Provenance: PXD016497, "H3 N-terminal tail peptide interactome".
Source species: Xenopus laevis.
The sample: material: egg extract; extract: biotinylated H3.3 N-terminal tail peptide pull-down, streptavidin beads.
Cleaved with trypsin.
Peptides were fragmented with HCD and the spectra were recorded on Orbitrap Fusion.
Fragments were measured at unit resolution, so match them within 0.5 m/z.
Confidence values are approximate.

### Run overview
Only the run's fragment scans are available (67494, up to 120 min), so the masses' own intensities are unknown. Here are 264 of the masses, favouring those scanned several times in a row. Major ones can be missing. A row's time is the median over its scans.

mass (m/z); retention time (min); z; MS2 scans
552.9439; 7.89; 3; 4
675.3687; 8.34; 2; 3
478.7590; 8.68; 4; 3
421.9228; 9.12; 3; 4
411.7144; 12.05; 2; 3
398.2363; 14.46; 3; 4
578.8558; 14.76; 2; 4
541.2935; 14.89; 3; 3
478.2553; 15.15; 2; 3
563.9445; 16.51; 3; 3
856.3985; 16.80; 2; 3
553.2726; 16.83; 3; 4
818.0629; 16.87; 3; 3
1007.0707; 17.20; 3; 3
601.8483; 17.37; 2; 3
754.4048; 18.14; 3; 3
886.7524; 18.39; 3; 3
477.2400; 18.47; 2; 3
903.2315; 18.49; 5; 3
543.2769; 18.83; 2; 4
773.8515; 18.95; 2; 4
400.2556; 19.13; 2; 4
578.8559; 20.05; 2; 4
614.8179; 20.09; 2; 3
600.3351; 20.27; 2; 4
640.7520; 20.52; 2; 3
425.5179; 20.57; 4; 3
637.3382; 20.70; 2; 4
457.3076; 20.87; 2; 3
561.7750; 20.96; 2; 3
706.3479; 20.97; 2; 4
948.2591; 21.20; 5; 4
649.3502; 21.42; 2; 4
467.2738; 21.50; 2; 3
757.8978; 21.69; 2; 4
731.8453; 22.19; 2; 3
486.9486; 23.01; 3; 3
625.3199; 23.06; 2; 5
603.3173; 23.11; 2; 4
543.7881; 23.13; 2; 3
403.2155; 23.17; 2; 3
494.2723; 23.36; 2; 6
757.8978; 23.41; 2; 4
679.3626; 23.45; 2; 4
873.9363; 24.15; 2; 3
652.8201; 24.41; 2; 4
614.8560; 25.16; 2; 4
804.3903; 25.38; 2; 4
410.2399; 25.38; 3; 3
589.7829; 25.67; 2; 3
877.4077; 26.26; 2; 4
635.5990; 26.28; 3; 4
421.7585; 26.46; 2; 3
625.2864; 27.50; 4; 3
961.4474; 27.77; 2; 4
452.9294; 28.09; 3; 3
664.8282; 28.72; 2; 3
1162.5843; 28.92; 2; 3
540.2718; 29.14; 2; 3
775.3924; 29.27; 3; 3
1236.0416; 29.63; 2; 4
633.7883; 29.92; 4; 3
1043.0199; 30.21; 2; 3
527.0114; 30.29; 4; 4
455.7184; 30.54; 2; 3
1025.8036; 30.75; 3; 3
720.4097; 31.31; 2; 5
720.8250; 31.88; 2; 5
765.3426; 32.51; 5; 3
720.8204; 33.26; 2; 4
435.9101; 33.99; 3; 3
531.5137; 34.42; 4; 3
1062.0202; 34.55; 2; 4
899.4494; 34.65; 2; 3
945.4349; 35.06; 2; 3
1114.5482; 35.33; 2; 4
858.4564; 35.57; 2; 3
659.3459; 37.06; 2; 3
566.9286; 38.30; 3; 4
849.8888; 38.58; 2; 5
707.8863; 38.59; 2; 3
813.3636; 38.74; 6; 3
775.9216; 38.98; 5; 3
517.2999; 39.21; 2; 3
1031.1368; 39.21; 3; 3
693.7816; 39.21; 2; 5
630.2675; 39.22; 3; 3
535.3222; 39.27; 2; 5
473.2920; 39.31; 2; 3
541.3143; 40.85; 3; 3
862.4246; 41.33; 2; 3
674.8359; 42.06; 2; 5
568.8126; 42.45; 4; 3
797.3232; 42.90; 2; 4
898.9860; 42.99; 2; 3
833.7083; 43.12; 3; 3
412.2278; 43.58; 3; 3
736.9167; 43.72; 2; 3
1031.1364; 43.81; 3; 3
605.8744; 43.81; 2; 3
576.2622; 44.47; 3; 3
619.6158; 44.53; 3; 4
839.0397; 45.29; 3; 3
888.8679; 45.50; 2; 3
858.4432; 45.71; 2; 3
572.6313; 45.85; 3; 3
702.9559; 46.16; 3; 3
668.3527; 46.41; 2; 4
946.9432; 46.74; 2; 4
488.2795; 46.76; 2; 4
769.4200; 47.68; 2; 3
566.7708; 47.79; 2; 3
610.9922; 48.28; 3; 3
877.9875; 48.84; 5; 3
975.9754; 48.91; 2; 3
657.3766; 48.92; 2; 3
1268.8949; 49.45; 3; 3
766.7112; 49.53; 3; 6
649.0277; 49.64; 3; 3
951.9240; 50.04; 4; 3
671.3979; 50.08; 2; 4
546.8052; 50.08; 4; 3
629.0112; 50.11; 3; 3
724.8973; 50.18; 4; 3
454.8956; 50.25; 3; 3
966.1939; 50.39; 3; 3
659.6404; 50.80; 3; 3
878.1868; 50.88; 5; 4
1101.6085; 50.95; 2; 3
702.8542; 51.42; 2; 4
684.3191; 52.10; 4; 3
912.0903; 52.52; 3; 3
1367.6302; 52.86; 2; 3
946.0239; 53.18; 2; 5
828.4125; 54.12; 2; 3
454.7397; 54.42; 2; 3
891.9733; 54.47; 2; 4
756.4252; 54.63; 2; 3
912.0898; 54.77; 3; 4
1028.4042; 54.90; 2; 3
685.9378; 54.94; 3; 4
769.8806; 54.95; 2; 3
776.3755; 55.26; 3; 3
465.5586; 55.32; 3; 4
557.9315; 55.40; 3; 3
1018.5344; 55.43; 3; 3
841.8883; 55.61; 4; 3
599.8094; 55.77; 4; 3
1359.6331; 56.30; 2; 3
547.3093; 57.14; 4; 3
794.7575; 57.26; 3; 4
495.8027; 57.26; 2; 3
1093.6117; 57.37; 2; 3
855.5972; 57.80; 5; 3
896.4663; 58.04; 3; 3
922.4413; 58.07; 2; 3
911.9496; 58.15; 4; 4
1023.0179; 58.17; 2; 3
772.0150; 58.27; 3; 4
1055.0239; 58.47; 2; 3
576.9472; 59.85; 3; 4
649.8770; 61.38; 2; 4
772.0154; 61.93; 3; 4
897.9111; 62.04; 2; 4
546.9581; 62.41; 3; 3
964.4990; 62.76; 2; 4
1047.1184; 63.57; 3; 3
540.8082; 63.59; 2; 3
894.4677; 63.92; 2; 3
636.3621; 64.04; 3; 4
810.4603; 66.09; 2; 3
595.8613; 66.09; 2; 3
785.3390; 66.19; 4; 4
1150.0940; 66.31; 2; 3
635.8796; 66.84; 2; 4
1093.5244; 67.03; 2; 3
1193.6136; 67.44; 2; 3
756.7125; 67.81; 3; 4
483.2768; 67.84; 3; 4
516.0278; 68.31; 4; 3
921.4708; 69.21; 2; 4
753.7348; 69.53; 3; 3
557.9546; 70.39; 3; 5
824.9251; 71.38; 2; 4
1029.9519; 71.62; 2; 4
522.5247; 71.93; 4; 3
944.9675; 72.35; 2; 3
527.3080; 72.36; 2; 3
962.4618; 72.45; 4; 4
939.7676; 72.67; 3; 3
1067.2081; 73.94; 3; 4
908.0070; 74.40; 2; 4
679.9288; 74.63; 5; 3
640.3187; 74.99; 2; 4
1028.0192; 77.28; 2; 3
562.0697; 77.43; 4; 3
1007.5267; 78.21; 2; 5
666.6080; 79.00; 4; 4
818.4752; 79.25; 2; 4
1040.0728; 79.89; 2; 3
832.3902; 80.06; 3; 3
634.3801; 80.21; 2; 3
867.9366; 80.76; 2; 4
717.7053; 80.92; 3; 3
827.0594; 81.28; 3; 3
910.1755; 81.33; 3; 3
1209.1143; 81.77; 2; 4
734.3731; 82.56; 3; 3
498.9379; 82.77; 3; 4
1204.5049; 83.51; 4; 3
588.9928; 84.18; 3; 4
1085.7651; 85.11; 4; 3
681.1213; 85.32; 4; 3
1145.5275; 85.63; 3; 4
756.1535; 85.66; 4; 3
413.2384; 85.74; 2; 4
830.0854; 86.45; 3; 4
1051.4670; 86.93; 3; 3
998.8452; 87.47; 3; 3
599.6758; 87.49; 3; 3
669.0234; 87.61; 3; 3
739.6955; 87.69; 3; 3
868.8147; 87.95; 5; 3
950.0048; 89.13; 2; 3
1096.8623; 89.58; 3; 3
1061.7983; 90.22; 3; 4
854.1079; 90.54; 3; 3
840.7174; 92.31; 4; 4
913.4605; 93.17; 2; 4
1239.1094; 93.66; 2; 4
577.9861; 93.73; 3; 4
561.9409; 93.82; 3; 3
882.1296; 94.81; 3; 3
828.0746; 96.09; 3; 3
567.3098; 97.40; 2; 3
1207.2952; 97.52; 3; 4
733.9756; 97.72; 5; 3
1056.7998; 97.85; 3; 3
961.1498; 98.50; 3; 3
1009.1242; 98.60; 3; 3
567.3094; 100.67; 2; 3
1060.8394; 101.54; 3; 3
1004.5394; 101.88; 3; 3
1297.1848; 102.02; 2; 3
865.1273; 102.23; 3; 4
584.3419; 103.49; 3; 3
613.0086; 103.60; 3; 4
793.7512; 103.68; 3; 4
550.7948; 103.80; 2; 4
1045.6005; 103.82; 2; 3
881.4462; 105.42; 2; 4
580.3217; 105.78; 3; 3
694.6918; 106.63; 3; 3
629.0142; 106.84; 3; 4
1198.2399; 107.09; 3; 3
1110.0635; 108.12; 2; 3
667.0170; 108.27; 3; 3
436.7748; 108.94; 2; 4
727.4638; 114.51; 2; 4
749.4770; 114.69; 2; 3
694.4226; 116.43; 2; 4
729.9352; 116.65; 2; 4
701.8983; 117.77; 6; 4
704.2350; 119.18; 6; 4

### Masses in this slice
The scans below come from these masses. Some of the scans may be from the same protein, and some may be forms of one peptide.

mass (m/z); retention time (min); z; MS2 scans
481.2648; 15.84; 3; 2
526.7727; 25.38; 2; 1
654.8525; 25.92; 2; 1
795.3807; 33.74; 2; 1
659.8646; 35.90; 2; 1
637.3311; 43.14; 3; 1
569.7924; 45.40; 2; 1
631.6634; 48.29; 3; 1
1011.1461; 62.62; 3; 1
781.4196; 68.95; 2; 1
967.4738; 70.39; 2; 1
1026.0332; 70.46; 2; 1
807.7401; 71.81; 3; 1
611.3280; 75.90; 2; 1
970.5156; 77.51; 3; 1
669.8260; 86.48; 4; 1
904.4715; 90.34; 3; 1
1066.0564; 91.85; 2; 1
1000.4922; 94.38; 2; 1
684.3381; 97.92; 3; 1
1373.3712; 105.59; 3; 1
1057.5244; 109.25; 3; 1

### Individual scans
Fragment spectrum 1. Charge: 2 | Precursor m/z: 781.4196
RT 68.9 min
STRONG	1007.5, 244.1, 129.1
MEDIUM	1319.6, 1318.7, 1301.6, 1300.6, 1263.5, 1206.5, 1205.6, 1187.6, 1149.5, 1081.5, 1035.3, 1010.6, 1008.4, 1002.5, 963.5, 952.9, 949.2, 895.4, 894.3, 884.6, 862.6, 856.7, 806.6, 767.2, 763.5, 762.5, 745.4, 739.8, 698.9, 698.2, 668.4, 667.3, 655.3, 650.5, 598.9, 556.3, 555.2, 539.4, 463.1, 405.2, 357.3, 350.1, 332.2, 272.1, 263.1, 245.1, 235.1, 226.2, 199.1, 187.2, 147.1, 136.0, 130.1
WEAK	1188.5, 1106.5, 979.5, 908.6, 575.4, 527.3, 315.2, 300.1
Assigned peaks: y1 = 147.1 | y2 = 244.1 | y3 = 357.3 | y5 = 555.2 | y6 = 668.4 | y9 = 1010.6 | y10 = 1081.5 | b2 = 263.1 | b3 = 350.1 | b6 = 667.3 | b8 = 894.3 | b9 = 1007.5 | b11 = 1205.6 | b12 = 1318.7 | y1-H2O = 129.1 | y2-H2O = 226.2 | b3-H2O = 332.2 | b4-H2O = 463.1 | b11-H2O = 1187.6 | b12-H2O = 1300.6 | b12-NH3 = 1301.6 | a2 = 235.1 | a9 = 979.5 | y5+i = 556.3 | b8+i = 895.4 | b9+i = 1008.4 | b11+i = 1206.5
Peptide matches: {"DFSMADKVIPTIPK": "high"}
From: Coatomer subunit beta' (copb2.S, Q7ZTR0)

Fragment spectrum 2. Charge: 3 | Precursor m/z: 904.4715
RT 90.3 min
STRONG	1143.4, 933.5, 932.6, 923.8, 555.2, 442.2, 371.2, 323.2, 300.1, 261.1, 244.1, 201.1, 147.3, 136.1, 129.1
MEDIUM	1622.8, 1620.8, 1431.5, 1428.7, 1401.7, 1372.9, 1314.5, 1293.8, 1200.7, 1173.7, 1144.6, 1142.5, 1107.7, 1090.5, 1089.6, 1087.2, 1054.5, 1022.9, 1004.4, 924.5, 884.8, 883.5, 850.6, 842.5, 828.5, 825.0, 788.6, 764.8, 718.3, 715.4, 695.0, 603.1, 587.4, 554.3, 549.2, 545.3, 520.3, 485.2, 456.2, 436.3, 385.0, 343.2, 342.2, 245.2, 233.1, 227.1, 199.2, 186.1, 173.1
Assigned peaks: y2 = 244.1 | y7 = 828.5 | y10 = 1142.5 | y13 = 1428.7 | y17^2 = 932.6 | b2 = 201.1 | b3 = 300.1 | b4 = 371.2 | b5 = 442.2 | b6 = 555.2 | b7 = 718.3 | y1-H2O = 129.1 | y2-NH3 = 227.1 | y3-NH3 = 342.2 | y4-H2O = 456.2 | y8-NH3 = 924.5 | a2 = 173.1 | Imm-Y = 136.1
Peptide matches: {"AEVAAIYEPPQIGTQNSLQLLDDPK as its M+1 isotope": "high"}
From: Nuclear protein localization protein 4 homolog (nploc4.S, Q7SZT9)

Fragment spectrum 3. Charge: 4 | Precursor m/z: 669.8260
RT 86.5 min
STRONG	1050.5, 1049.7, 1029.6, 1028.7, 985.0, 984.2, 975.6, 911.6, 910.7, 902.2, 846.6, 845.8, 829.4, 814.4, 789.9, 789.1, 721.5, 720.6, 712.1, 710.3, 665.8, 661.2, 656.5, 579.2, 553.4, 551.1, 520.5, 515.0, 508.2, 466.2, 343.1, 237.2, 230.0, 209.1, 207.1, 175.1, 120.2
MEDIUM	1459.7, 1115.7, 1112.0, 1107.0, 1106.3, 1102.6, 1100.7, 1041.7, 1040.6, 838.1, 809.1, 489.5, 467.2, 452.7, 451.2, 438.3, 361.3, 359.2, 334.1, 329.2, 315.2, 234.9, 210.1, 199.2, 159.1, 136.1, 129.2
Assigned peaks: y1 = 175.1 | y2 = 361.3 | y3 = 508.2 | y11^2 = 720.6 | y12^2 = 789.1 | y13^2 = 845.8 | y14^2 = 910.7 | y15^2 = 984.2 | y15^3 = 656.5 | y16^2 = 1049.7 | y17^2 = 1106.3 | y19^3 = 814.4 | b2 = 237.2 | b4 = 466.2 | b5 = 579.2 | b6 = 710.3 | b9 = 1100.7 | y2-H2O = 343.1 | y16-H2O^2 = 1040.6 | b3-H2O = 334.1 | a2 = 209.1 | a4 = 438.3 | y7^2 or y12-H2O^3 = 520.5 | b9^2 or a5 = 551.1 | Imm-F = 120.2 | Imm-W = 159.1
Peptide matches: {"HVDNIMFENHTIADRFLDFWR": "high"}
From: Nuclear protein localization protein 4 homolog (nploc4.S, Q7SZT9)

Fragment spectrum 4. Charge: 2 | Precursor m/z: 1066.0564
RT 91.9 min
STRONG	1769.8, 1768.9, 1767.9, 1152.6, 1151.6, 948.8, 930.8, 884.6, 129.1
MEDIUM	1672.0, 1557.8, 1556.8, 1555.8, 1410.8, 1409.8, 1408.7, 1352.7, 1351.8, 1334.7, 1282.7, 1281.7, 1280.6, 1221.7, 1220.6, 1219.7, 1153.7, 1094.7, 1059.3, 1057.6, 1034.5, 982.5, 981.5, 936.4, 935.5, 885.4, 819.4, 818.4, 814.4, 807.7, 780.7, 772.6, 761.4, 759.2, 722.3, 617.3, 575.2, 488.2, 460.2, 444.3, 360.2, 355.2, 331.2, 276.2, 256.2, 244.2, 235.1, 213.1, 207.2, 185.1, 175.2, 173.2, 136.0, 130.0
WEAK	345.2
Assigned peaks: y1 = 175.2 | y3 = 331.2 | y4 = 444.3 | y7 = 761.4 | y8 = 818.4 | y9 = 981.5 | y10 = 1094.7 | y11 = 1151.6 | y12 = 1280.6 | y13 = 1351.8 | y14 = 1408.7 | y15 = 1555.8 | y17 = 1767.9 | y17^2 = 884.6 | y18^2 = 948.8 | b2 = 235.1 | b4 = 460.2 | b5 = 575.2 | b6 = 722.3 | y2-H2O = 256.2 | y13-NH3 = 1334.7 | b3-H2O = 345.2 | a2 = 207.2 | Imm-Y = 136.0 | y8+i = 819.4 | y12+i = 1281.7 | y15+i = 1556.8 | y17+i = 1768.9
Peptide matches: {"SFKPDFGAEGIYGGFLLGVR as its M+1 isotope": "high"}
From: Coatomer subunit beta' (copb2.S, Q7ZTR0)

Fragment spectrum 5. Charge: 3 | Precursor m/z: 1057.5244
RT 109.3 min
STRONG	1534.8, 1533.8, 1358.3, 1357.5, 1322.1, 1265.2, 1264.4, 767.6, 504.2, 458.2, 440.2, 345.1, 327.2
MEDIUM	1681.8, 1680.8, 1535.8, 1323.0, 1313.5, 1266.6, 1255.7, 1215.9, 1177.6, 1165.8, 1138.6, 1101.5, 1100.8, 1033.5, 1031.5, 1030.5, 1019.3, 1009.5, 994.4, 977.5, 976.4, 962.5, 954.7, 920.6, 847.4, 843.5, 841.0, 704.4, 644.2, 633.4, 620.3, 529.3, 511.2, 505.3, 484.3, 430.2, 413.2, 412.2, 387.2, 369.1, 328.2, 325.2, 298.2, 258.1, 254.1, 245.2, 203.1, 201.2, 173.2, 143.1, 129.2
Assigned peaks: y4 = 504.2 | y5 = 633.4 | y6 = 704.4 | y9 = 1009.5 | y10 = 1138.6 | y11 = 1266.6 | y14 = 1533.8 | y14^2 = 767.6 | y15 = 1680.8 | y15^2 = 841.0 | y17^2 = 954.7 | y18^2 = 1019.3 | y19^2 = 1100.8 | y21^2 = 1215.9 | y22^2 = 1264.4 | y22^3 = 843.5 | y23^2 = 1322.1 | y24^2 = 1357.5 | b2 = 143.1 | b3 = 258.1 | b4 = 345.1 | b4^2 = 173.2 | b5 = 458.2 | b6 = 529.3 | b7 = 644.2 | y1-H2O = 129.2 | y8-H2O = 920.6 | b4-H2O = 327.2 | b5-H2O = 440.2 | b6-H2O = 511.2 | a5 = 430.2 | y4+i = 505.3 | y14+i = 1534.8
Peptide matches: {"AADSLADPTEYENLFPGLKEAYAAEPFLK": "high"}
From: Coatomer subunit beta' (copb2.S, Q7ZTR0)

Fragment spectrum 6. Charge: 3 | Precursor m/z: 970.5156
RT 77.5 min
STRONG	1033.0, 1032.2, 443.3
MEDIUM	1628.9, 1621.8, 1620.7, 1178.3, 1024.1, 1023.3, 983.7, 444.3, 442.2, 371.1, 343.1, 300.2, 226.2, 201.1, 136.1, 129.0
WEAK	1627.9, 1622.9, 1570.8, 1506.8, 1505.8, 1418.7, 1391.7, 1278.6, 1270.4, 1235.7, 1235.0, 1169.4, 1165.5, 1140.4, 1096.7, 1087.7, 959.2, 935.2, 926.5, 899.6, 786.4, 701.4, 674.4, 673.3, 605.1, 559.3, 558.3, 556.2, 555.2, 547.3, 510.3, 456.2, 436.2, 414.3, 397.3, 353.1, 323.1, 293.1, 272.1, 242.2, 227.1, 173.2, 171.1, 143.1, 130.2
Assigned peaks: y4 = 443.3 | y5 = 558.3 | y6 = 673.3 | y8 = 899.6 | y14 = 1570.8 | y15 = 1627.9 | y17^2 = 935.2 | y18^2 = 983.7 | y19^2 = 1032.2 | y20^2 = 1096.7 | y21^2 = 1178.3 | b2 = 201.1 | b3 = 300.2 | b4 = 371.1 | b5 = 442.2 | b6 = 555.2 | y1-H2O = 129.0 | y19-H2O^2 = 1023.3 | b4-H2O = 353.1 | a2 = 173.2 | a3 = 272.1 | a4 = 343.1 | a5 = 414.3 | Imm-Y = 136.1 | y4+i = 444.3 | y6+i = 674.4
Peptide matches: {"AEVAAIYEPPQIGTQNSLQLLDDPKAK": "high"}
From: Nuclear protein localization protein 4 homolog (nploc4.S, Q7SZT9)

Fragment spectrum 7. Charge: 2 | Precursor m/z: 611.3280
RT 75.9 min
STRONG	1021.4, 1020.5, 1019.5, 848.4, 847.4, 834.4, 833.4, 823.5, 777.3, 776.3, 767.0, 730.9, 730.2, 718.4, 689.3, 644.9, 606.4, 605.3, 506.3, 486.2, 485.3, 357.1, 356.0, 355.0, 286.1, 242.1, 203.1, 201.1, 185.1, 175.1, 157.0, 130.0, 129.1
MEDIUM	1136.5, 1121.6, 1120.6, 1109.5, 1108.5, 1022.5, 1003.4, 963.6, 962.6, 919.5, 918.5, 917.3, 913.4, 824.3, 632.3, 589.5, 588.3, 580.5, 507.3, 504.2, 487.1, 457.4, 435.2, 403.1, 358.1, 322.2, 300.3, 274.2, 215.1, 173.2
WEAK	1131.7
Assigned peaks: y2 = 322.2 | y3 = 435.2 | y4 = 506.3 | y5 = 605.3 | y6 = 718.4 | y7 = 833.4 | y8 = 962.6 | y9 = 1019.5 | y10 = 1120.6 | b2 = 203.1 | b5 = 504.2 | y1-H2O = 157.0 | y5-NH3 = 588.3 | b2-H2O = 185.1 | b3-H2O = 242.1 | y1 or a2 = 175.1 | y4+i = 507.3 | y5+i = 606.4 | y7+i = 834.4
Peptide matches: {"TTGEDIVALFR": "high"}
From: Tetratricopeptide repeat protein 39B (ttc39b, Q5XHH9)

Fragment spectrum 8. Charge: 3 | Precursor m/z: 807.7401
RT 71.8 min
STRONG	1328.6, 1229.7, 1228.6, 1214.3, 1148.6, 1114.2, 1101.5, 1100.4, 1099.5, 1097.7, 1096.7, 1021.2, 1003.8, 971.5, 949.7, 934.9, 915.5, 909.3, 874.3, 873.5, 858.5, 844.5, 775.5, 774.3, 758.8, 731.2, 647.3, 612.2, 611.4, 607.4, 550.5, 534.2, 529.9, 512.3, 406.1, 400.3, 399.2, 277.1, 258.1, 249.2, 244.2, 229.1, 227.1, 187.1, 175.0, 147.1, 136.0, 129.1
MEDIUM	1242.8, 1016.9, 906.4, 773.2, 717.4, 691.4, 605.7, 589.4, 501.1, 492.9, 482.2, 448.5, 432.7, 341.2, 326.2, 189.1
Assigned peaks: y1 = 147.1 | y3 = 399.2 | y4 = 512.3 | y5 = 611.4 | y6 = 774.3 | y7 = 873.5 | y9 = 1099.5 | y9^2 = 550.5 | y10 = 1228.6 | y13^2 = 758.8 | b2 = 277.1 | b3 = 406.1 | b4 = 534.2 | b5 = 647.3 | b7 = 906.4 | y1-H2O = 129.1 | a2 = 249.2 | Imm-Y = 136.0
Peptide matches: {"IYEQLMQTSVEPEVYVIHDK": "high"}
From: Serine/threonine-protein kinase TBK1 (tbk1.S, A0A8J1MT90)

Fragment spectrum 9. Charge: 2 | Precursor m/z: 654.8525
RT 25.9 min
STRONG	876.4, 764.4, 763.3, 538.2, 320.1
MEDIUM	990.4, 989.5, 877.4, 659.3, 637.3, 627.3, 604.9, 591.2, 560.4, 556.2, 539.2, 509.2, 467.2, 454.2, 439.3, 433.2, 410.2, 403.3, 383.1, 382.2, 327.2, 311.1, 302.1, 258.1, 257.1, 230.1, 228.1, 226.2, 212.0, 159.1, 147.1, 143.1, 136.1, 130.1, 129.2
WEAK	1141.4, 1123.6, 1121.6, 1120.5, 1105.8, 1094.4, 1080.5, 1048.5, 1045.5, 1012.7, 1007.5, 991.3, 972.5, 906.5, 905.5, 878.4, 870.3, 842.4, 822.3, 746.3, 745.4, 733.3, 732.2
Assigned peaks: y3 = 467.2 | y6 = 763.3 | y6^2 = 382.2 | y7 = 876.4 | y8 = 989.5 | y9 = 1120.5 | b3 = 320.1 | b4 = 433.2 | b8 = 842.4 | y6-H2O = 745.4 | y6-NH3 = 746.3 | y8-NH3 = 972.5 | b3-H2O = 302.1 | Imm-Y = 136.1 | y6+i = 764.4 | y7+i = 877.4 | y8+i = 990.4 | y9+i = 1121.6
Peptide matches: {"TSMLLPAKEYR": "high"}
From: Coatomer subunit beta' (copb2.S, Q7ZTR0)

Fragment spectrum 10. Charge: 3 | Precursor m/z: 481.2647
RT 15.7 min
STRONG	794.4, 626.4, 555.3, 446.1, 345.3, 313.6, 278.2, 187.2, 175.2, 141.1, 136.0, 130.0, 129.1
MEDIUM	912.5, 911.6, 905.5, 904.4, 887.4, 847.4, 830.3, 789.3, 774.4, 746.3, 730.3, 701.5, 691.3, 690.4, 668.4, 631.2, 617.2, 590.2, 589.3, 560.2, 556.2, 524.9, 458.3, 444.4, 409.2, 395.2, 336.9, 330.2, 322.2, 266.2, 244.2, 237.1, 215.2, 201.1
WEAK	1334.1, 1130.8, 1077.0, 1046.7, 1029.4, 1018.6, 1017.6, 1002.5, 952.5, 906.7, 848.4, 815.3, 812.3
Assigned peaks: y1 = 175.2 | y3 = 345.3 | y4 = 458.3 | y5 = 555.3 | y5^2 = 278.2 | y6 = 668.4 | y8 = 911.6 | y9^2 = 524.9 | y10^2 = 589.3 | b4^2 = 266.2 | b5^2 = 330.2 | b6 = 774.4 | b7 = 887.4 | b7^2 = 444.4 | a2 = 237.1 | Imm-Y = 136.0 | y5+i = 556.2
Peptide matches: {"YTEHKDIPLGLR": "high"}
From: Nuclear protein localization protein 4 homolog (nploc4.S, Q7SZT9)

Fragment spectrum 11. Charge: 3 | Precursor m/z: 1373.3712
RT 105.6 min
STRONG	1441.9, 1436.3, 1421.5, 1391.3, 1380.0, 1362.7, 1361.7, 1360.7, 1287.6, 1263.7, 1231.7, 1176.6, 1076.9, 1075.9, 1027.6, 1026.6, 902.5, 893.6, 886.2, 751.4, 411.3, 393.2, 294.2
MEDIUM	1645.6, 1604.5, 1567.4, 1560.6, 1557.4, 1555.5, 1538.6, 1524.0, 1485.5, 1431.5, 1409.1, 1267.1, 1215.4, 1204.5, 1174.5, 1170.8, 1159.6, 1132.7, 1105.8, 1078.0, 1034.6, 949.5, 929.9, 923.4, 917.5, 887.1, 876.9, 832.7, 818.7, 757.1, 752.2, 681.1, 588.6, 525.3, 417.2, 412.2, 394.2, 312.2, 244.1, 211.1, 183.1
Assigned peaks: y2 = 244.1 | y4 = 412.2 | y5 = 525.3 | y7 = 751.4 | y9 = 893.6 | y12 = 1176.6 | y13 = 1263.7 | y14 = 1360.7 | y14^2 = 681.1 | y18^2 = 886.2 | b4 = 417.2 | b19^2 = 1026.6 | b20^2 = 1075.9 | b22^2 = 1174.5 | y12-NH3 = 1159.6 | y27-H2O^2 or y27-NH3^2 = 1361.7
Peptide matches: {"GFDPPESAFTTVEKESEEAVPVPITVPSPSVAAPEIPAPK as its M+1 isotope": "fairly high"}
From: Coatomer subunit beta' (copb2.S, Q7ZTR0)

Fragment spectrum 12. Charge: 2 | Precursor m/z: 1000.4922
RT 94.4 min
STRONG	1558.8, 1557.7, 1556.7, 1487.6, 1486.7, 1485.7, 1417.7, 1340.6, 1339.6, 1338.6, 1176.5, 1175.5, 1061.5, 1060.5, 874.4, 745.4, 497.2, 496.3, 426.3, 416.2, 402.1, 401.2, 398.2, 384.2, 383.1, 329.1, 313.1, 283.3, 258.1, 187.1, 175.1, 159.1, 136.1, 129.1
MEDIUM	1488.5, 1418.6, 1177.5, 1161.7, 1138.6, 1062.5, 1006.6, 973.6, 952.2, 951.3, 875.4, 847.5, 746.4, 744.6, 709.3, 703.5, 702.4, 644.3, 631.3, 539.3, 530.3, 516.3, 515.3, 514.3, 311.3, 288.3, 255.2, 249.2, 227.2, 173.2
Assigned peaks: y1 = 175.1 | y2 = 288.3 | y3 = 401.2 | y4 = 530.3 | y5 = 631.3 | y6 = 745.4 | y7 = 874.4 | y8 = 1060.5 | y9 = 1175.5 | y10 = 1338.6 | y11 = 1485.7 | y12 = 1556.7 | b2 = 187.1 | b6 = 515.3 | b4-H2O = 313.1 | b5-H2O = 426.3 | b6-H2O = 497.2 | b7-H2O = 644.3 | a5 = 416.2 | Imm-Y = 136.1 | y6+i = 746.4 | y7+i = 875.4 | y8+i = 1061.5 | y9+i = 1176.5 | y10+i = 1339.6 | y11+i = 1486.7
Peptide matches: {"SVSGLAFYDWENTELIR": "high"}
From: a variant or close relative of Coatomer subunit beta' (copb2.S, Q7ZTR0)

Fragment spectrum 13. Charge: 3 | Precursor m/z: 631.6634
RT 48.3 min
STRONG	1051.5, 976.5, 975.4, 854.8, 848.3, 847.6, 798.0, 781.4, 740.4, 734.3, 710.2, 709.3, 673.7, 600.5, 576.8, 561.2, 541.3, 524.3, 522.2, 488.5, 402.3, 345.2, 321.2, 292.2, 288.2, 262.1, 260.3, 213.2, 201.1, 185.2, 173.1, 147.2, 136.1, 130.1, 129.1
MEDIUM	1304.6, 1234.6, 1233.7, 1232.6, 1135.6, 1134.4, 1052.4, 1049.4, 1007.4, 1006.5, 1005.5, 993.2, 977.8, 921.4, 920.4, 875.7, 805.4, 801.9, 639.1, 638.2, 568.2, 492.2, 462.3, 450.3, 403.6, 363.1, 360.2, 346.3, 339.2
Assigned peaks: y1 = 147.2 | y6 = 805.4 | y8 = 1005.5 | y9 = 1134.4 | y9^2 = 568.2 | y12^2 = 709.3 | y14^2 = 854.8 | b2 = 185.2 | b14^2 = 781.4 | y1-H2O = 129.1 | y11 or b12 = 1304.6 | Imm-Y = 136.1
Peptide matches: {"IAYQLAVEAESEQKWK": "high"}
From: Coatomer subunit beta' (copb2.S, Q7ZTR0)

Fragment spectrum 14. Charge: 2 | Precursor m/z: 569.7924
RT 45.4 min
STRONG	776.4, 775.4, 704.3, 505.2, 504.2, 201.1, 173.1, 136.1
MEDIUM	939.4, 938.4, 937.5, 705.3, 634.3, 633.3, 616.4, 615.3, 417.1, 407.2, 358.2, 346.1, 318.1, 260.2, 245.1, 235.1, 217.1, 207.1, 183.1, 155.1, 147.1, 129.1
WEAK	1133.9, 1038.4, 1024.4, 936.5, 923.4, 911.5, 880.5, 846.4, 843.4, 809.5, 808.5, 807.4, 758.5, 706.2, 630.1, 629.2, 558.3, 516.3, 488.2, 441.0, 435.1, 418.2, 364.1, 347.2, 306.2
Against scan 5, the neutral mass is about 2031.98 Da lighter. Recurring here: scan 5's y4, y5 and y6.
Assigned peaks: y1 = 147.1 | y2 = 260.2 | y4 = 504.2 | y5 = 633.3 | y6 = 704.3 | y7 = 775.4 | y8 = 938.4 | b2 = 201.1 | b3 = 364.1 | b4 = 435.1 | y1-H2O = 129.1 | y5-H2O = 615.3 | y7-NH3 = 758.5 | b2-H2O = 183.1 | b3-H2O = 346.1 | b4-H2O = 417.1 | b5-H2O = 488.2 | a2 = 173.1 | Imm-Y = 136.1 | b4-H2O+i = 418.2 | y4+i = 505.2 | y6+i = 705.3 | y7+i = 776.4
Peptide matches: {"EAYAAEPFLK": "high"}
From: Coatomer subunit beta' (copb2.S, Q7ZTR0)

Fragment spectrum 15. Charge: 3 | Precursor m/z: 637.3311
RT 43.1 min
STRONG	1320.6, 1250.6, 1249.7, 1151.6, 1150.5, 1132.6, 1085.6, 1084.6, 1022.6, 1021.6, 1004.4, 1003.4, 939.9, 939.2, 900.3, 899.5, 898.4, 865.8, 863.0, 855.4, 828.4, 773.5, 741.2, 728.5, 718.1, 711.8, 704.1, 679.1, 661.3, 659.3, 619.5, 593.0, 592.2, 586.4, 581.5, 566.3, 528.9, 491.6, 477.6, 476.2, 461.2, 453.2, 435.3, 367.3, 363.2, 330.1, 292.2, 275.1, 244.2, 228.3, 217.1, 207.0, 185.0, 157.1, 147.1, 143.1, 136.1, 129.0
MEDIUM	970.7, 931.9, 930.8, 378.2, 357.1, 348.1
Assigned peaks: y1 = 147.1 | y3 = 461.2 | y8 = 1021.6 | y9 = 1150.5 | y10 = 1249.7 | y14^2 = 863.0 | y15^2 = 898.4 | b2 = 185.0 | b3 = 348.1 | b4 = 476.2 | y1-H2O = 129.0 | y8-H2O = 1003.4 | y8-NH3 = 1004.4 | b3-H2O = 330.1 | a2 = 157.1 | y11^2 or b12^2 = 661.3 | y11 or b12 = 1320.6 | Imm-Y = 136.1 | y9+i = 1151.6 | y10+i = 1250.6
Peptide matches: {"IAYQLAVESESEQKWK as its M+1 isotope": "high"}
From: a variant or close relative of Coatomer subunit beta' (copb2.S, Q7ZTR0)

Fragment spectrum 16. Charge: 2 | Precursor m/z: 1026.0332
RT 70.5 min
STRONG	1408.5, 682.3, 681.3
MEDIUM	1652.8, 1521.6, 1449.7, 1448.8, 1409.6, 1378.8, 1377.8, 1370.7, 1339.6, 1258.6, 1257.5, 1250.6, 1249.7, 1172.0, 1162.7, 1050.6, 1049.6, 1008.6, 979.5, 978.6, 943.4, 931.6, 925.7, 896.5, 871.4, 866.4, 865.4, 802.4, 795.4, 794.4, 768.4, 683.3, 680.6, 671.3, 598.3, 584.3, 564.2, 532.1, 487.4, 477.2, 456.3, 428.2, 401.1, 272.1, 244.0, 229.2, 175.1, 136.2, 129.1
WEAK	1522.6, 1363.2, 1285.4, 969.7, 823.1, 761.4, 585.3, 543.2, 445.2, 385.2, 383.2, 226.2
Assigned peaks: y1 = 175.1 | y4 = 487.4 | y5 = 584.3 | y6 = 681.3 | y7 = 794.4 | y8 = 865.4 | y9 = 978.6 | y10 = 1049.6 | y11 = 1162.7 | y12 = 1249.7 | y13 = 1377.8 | y14 = 1448.8 | b2 = 229.2 | b4 = 445.2 | b5 = 532.1 | b8 = 802.4 | b13 = 1257.5 | b14 = 1370.7 | y2-H2O = 244.0 | b9-H2O = 871.4 | y6+i = 682.3 | y7+i = 795.4 | y8+i = 866.4 | y12+i = 1250.6 | y13+i = 1378.8
Peptide matches: {"MPSESAAQSLALALPPPQSR": "high"}
From: Pleiotropic regulator 1 (plrg1.S, A0A1L8HLS8)

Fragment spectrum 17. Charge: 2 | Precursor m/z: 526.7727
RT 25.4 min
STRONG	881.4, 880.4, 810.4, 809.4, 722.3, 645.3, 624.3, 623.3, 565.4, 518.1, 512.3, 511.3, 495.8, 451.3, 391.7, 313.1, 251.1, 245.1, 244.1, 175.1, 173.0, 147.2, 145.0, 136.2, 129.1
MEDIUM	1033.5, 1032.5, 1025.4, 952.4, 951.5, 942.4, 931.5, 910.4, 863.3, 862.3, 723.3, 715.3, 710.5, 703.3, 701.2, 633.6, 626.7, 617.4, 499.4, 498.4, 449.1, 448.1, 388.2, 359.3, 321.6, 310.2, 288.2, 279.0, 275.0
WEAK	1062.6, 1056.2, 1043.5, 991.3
Assigned peaks: y1 = 175.1 | y3 = 451.3 | y5 = 623.3 | y6 = 722.3 | y7 = 809.4 | y8 = 880.4 | y9 = 951.5 | b2 = 173.0 | b3 = 244.1 | b8 = 715.3 | y8-H2O = 862.3 | y8-NH3 = 863.3 | b4-H2O = 313.1 | a2 = 145.0 | Imm-Y = 136.2 | y5+i = 624.3 | y6+i = 723.3 | y7+i = 810.4
Peptide matches: {"TAASVGDIYR": "high"}
From: Pleiotropic regulator 1 (plrg1.S, A0A1L8HLS8)

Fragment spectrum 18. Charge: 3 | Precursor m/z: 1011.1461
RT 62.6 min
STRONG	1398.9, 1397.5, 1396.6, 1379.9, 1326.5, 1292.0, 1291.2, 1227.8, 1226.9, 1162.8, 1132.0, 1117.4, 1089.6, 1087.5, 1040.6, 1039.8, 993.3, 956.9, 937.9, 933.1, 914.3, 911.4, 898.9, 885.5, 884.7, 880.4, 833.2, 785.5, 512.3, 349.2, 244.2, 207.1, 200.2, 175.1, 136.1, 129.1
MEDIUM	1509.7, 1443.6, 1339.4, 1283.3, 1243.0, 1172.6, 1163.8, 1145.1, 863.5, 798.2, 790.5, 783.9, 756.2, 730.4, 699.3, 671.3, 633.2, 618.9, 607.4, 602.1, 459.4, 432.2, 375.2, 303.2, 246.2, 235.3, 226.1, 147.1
Assigned peaks: y1 = 147.1 | y2 = 246.2 | y4 = 432.2 | y6 = 633.2 | y16^2 = 911.4 | y18^2 = 1039.8 | y20^2 = 1162.8 | y21^2 = 1226.9 | y23^2 = 1326.5 | y25^2 = 1398.9 | y25^3 = 933.1 | b22^2 = 1243.0 | y1-H2O = 129.1 | a2 = 207.1 | y22^2 or b23-H2O^2 = 1291.2 | Imm-Y = 136.1
Peptide matches: {"SFGSAQEFVWAHDSSEYAIRESNSVVK as its M+1 isotope": "medium", "SFGSAQEFVWAHDSSEYAIRESN(deam)SVVK": "very low"}
From: a variant or close relative of Coatomer subunit beta' (copb2.S, Q7ZTR0)

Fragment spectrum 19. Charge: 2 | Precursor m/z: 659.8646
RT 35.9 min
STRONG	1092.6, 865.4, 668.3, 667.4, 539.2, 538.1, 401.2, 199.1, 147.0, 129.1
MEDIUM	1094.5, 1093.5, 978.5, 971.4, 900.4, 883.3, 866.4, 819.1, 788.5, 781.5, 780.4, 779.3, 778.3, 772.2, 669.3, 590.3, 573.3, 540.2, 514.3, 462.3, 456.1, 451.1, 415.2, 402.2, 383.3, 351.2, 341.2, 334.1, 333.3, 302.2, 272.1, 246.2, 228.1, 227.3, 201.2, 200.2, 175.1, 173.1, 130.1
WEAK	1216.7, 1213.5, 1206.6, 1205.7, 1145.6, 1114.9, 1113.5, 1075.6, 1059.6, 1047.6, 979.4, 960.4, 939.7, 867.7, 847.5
Assigned peaks: y1 = 147.0 | y2 = 246.2 | y3 = 333.3 | y4 = 462.3 | y5 = 590.3 | y7 = 778.3 | y8 = 865.4 | y9 = 978.5 | y10 = 1092.6 | y11 = 1205.7 | b2 = 227.3 | b3 = 341.2 | y1-H2O = 129.1 | y5-NH3 = 573.3 | y8-H2O = 847.5 | y10-NH3 = 1075.6 | a2 = 199.1 | y7+i = 779.3 | y8+i = 866.4 | y9+i = 979.4 | y10+i = 1093.5 | y11+i = 1206.6
Peptide matches: {"LLNLSSTQESVK": "high"}
From: Serine/threonine-protein kinase TBK1 (tbk1.S, A0A8J1MT90)

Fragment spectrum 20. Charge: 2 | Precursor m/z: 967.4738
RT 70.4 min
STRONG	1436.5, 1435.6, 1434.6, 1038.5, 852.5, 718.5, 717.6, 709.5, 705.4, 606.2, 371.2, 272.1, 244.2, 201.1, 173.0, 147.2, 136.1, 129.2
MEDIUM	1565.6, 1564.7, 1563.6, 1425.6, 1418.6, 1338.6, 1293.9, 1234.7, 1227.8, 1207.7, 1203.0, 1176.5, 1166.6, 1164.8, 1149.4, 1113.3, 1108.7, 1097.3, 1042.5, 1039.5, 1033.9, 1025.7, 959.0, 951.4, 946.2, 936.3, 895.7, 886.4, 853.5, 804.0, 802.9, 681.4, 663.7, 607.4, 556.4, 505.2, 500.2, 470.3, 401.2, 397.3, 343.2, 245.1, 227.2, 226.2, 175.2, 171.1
Assigned peaks: y1 = 175.2 | y5 = 505.2 | y6 = 606.2 | y7 = 705.4 | y8 = 852.5 | y9 = 1038.5 | y10 = 1166.6 | y13 = 1434.6 | y14 = 1563.6 | b2 = 201.1 | b3 = 272.1 | b4 = 371.2 | b5 = 500.2 | a2 = 173.0 | a3 = 244.2 | a4 or y3-H2O = 343.2 | y6+i = 607.4 | y8+i = 853.5 | y9+i = 1039.5 | y13+i = 1435.6
Peptide matches: {"SLAVEPGNQWFVTGSADR": "high"}
From: Pleiotropic regulator 1 (plrg1.S, A0A1L8HLS8)

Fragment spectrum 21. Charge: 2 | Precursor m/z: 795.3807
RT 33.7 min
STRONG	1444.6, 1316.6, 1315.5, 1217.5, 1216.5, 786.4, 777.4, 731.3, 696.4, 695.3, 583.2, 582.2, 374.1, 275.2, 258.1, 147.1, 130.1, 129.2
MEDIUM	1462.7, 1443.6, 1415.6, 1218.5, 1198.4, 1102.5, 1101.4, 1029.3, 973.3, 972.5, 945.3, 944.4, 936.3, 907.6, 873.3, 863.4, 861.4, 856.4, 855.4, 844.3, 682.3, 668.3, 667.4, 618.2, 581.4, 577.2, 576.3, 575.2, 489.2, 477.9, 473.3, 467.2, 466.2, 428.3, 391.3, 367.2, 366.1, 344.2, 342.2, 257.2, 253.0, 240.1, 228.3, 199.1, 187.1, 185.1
Assigned peaks: y1 = 147.1 | y2 = 275.2 | y3 = 374.1 | y4 = 489.2 | y5 = 618.2 | y8 = 861.4 | y12^2 = 731.3 | b2 = 258.1 | b7 = 873.3 | b8 = 972.5 | b9 = 1101.4 | b10 = 1216.5 | b11 = 1315.5 | b12 = 1443.6 | y2-H2O = 257.2 | y8-NH3 = 844.3 | b2-H2O = 240.1 | b7-H2O = 855.4 | b7-H2O^2 = 428.3 | b10-H2O = 1198.4 | a12 = 1415.6 | y1-H2O or y2-H2O^2 = 129.2 | prec-H2O^2 = 786.4 | b8+i = 973.3 | b9+i = 1102.5 | b10+i = 1217.5 | b11+i = 1316.6
Peptide matches: {"(ac)-SQREWGSVEDVQK": "high"}
From: Pleiotropic regulator 1 (plrg1.S, A0A1L8HLS8)

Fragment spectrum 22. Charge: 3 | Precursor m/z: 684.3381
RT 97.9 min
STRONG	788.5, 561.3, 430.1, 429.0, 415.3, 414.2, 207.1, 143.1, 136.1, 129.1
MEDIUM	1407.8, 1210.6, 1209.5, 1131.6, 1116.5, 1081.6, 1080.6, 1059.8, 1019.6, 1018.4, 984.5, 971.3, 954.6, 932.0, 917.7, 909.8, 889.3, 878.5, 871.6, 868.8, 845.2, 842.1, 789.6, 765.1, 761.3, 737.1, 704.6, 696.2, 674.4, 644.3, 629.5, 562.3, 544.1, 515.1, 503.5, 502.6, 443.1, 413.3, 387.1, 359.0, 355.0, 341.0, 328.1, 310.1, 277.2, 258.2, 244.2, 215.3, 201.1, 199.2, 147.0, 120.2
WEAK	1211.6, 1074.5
Relative to scan 5, the neutral mass is about 1119.56 Da lighter. Shared peaks include that scan's b2, b3 and b7. Moved by the same mass, divided by the ion's charge: that scan's y11 to 147.0 (y1 here), y14 to 414.2 (y4 here), y15 to 561.3 (y5 here), y22^2 to 704.6 (y12^2 here).
Assigned peaks: y1 = 147.0 | y4 = 414.2 | y5 = 561.3 | y6 = 674.4 | y7 = 788.5 | y9 = 1080.6 | y10 = 1209.5 | y12 = 1407.8 | y12^2 = 704.6 | b2 = 143.1 | b3 = 258.2 | b7 = 644.3 | b10 = 971.3 | y1-H2O = 129.1 | b11-H2O = 1116.5 | Imm-F = 120.2 | Imm-Y = 136.1 | y4+i = 415.3
Peptide matches: {"AADSLADPTEYENLFPGLK": "high"}
From: Coatomer subunit beta' (copb2.S, Q7ZTR0)

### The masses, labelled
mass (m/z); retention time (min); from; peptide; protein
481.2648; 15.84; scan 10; YTEHKDIPLGLR; nploc4.S
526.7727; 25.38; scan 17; TAASVGDIYR; plrg1.S
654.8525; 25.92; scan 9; TSMLLPAKEYR; copb2.S
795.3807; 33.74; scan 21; (ac)-SQREWGSVEDVQK; plrg1.S
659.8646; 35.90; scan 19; LLNLSSTQESVK; tbk1.S
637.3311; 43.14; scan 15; IAYQLAVESESEQKWK as its M+1 isotope; a variant or close relative of copb2.S
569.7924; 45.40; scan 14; EAYAAEPFLK; copb2.S
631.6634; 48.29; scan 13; IAYQLAVEAESEQKWK; copb2.S
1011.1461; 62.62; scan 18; SFGSAQEFVWAHDSSEYAIRESNSVVK as its M+1 isotope (uncertain); a variant or close relative of copb2.S
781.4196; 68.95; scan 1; DFSMADKVIPTIPK; copb2.S
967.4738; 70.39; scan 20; SLAVEPGNQWFVTGSADR; plrg1.S
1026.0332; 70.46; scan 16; MPSESAAQSLALALPPPQSR; plrg1.S
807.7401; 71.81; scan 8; IYEQLMQTSVEPEVYVIHDK; tbk1.S
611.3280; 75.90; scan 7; TTGEDIVALFR; ttc39b
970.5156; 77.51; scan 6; AEVAAIYEPPQIGTQNSLQLLDDPKAK; nploc4.S
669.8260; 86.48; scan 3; HVDNIMFENHTIADRFLDFWR; nploc4.S
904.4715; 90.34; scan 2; AEVAAIYEPPQIGTQNSLQLLDDPK as its M+1 isotope; nploc4.S
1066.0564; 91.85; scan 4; SFKPDFGAEGIYGGFLLGVR as its M+1 isotope; copb2.S
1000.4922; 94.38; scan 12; SVSGLAFYDWENTELIR; a variant or close relative of copb2.S
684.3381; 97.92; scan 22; AADSLADPTEYENLFPGLK; copb2.S
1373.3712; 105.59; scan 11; GFDPPESAFTTVEKESEEAVPVPITVPSPSVAAPEIPAPK as its M+1 isotope; copb2.S
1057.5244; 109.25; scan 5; AADSLADPTEYENLFPGLKEAYAAEPFLK; copb2.S

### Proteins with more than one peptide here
- Scans 1, 4, 5, 9, 11, 12, 13, 14, 15, 18 and 22: 11 peptides of Coatomer subunit beta' (copb2.S, Q7ZTR0) or of its close relatives.
- Scans 2, 3, 6 and 10: 4 peptides of Nuclear protein localization protein 4 homolog (nploc4.S, Q7SZT9). These scans cover residues 224-244 and 258-296 of its 610 residues.
- Scans 8 and 19: 2 peptides of Serine/threonine-protein kinase TBK1 (tbk1.S, A0A8J1MT90). These scans cover residues 481-512 of its 727 residues.
- Scans 16, 17, 20 and 21: 4 peptides of Pleiotropic regulator 1 (plrg1.S, A0A1L8HLS8). These scans cover residues 2-14, 118-137, 143-152 and 212-229 of its 517 residues.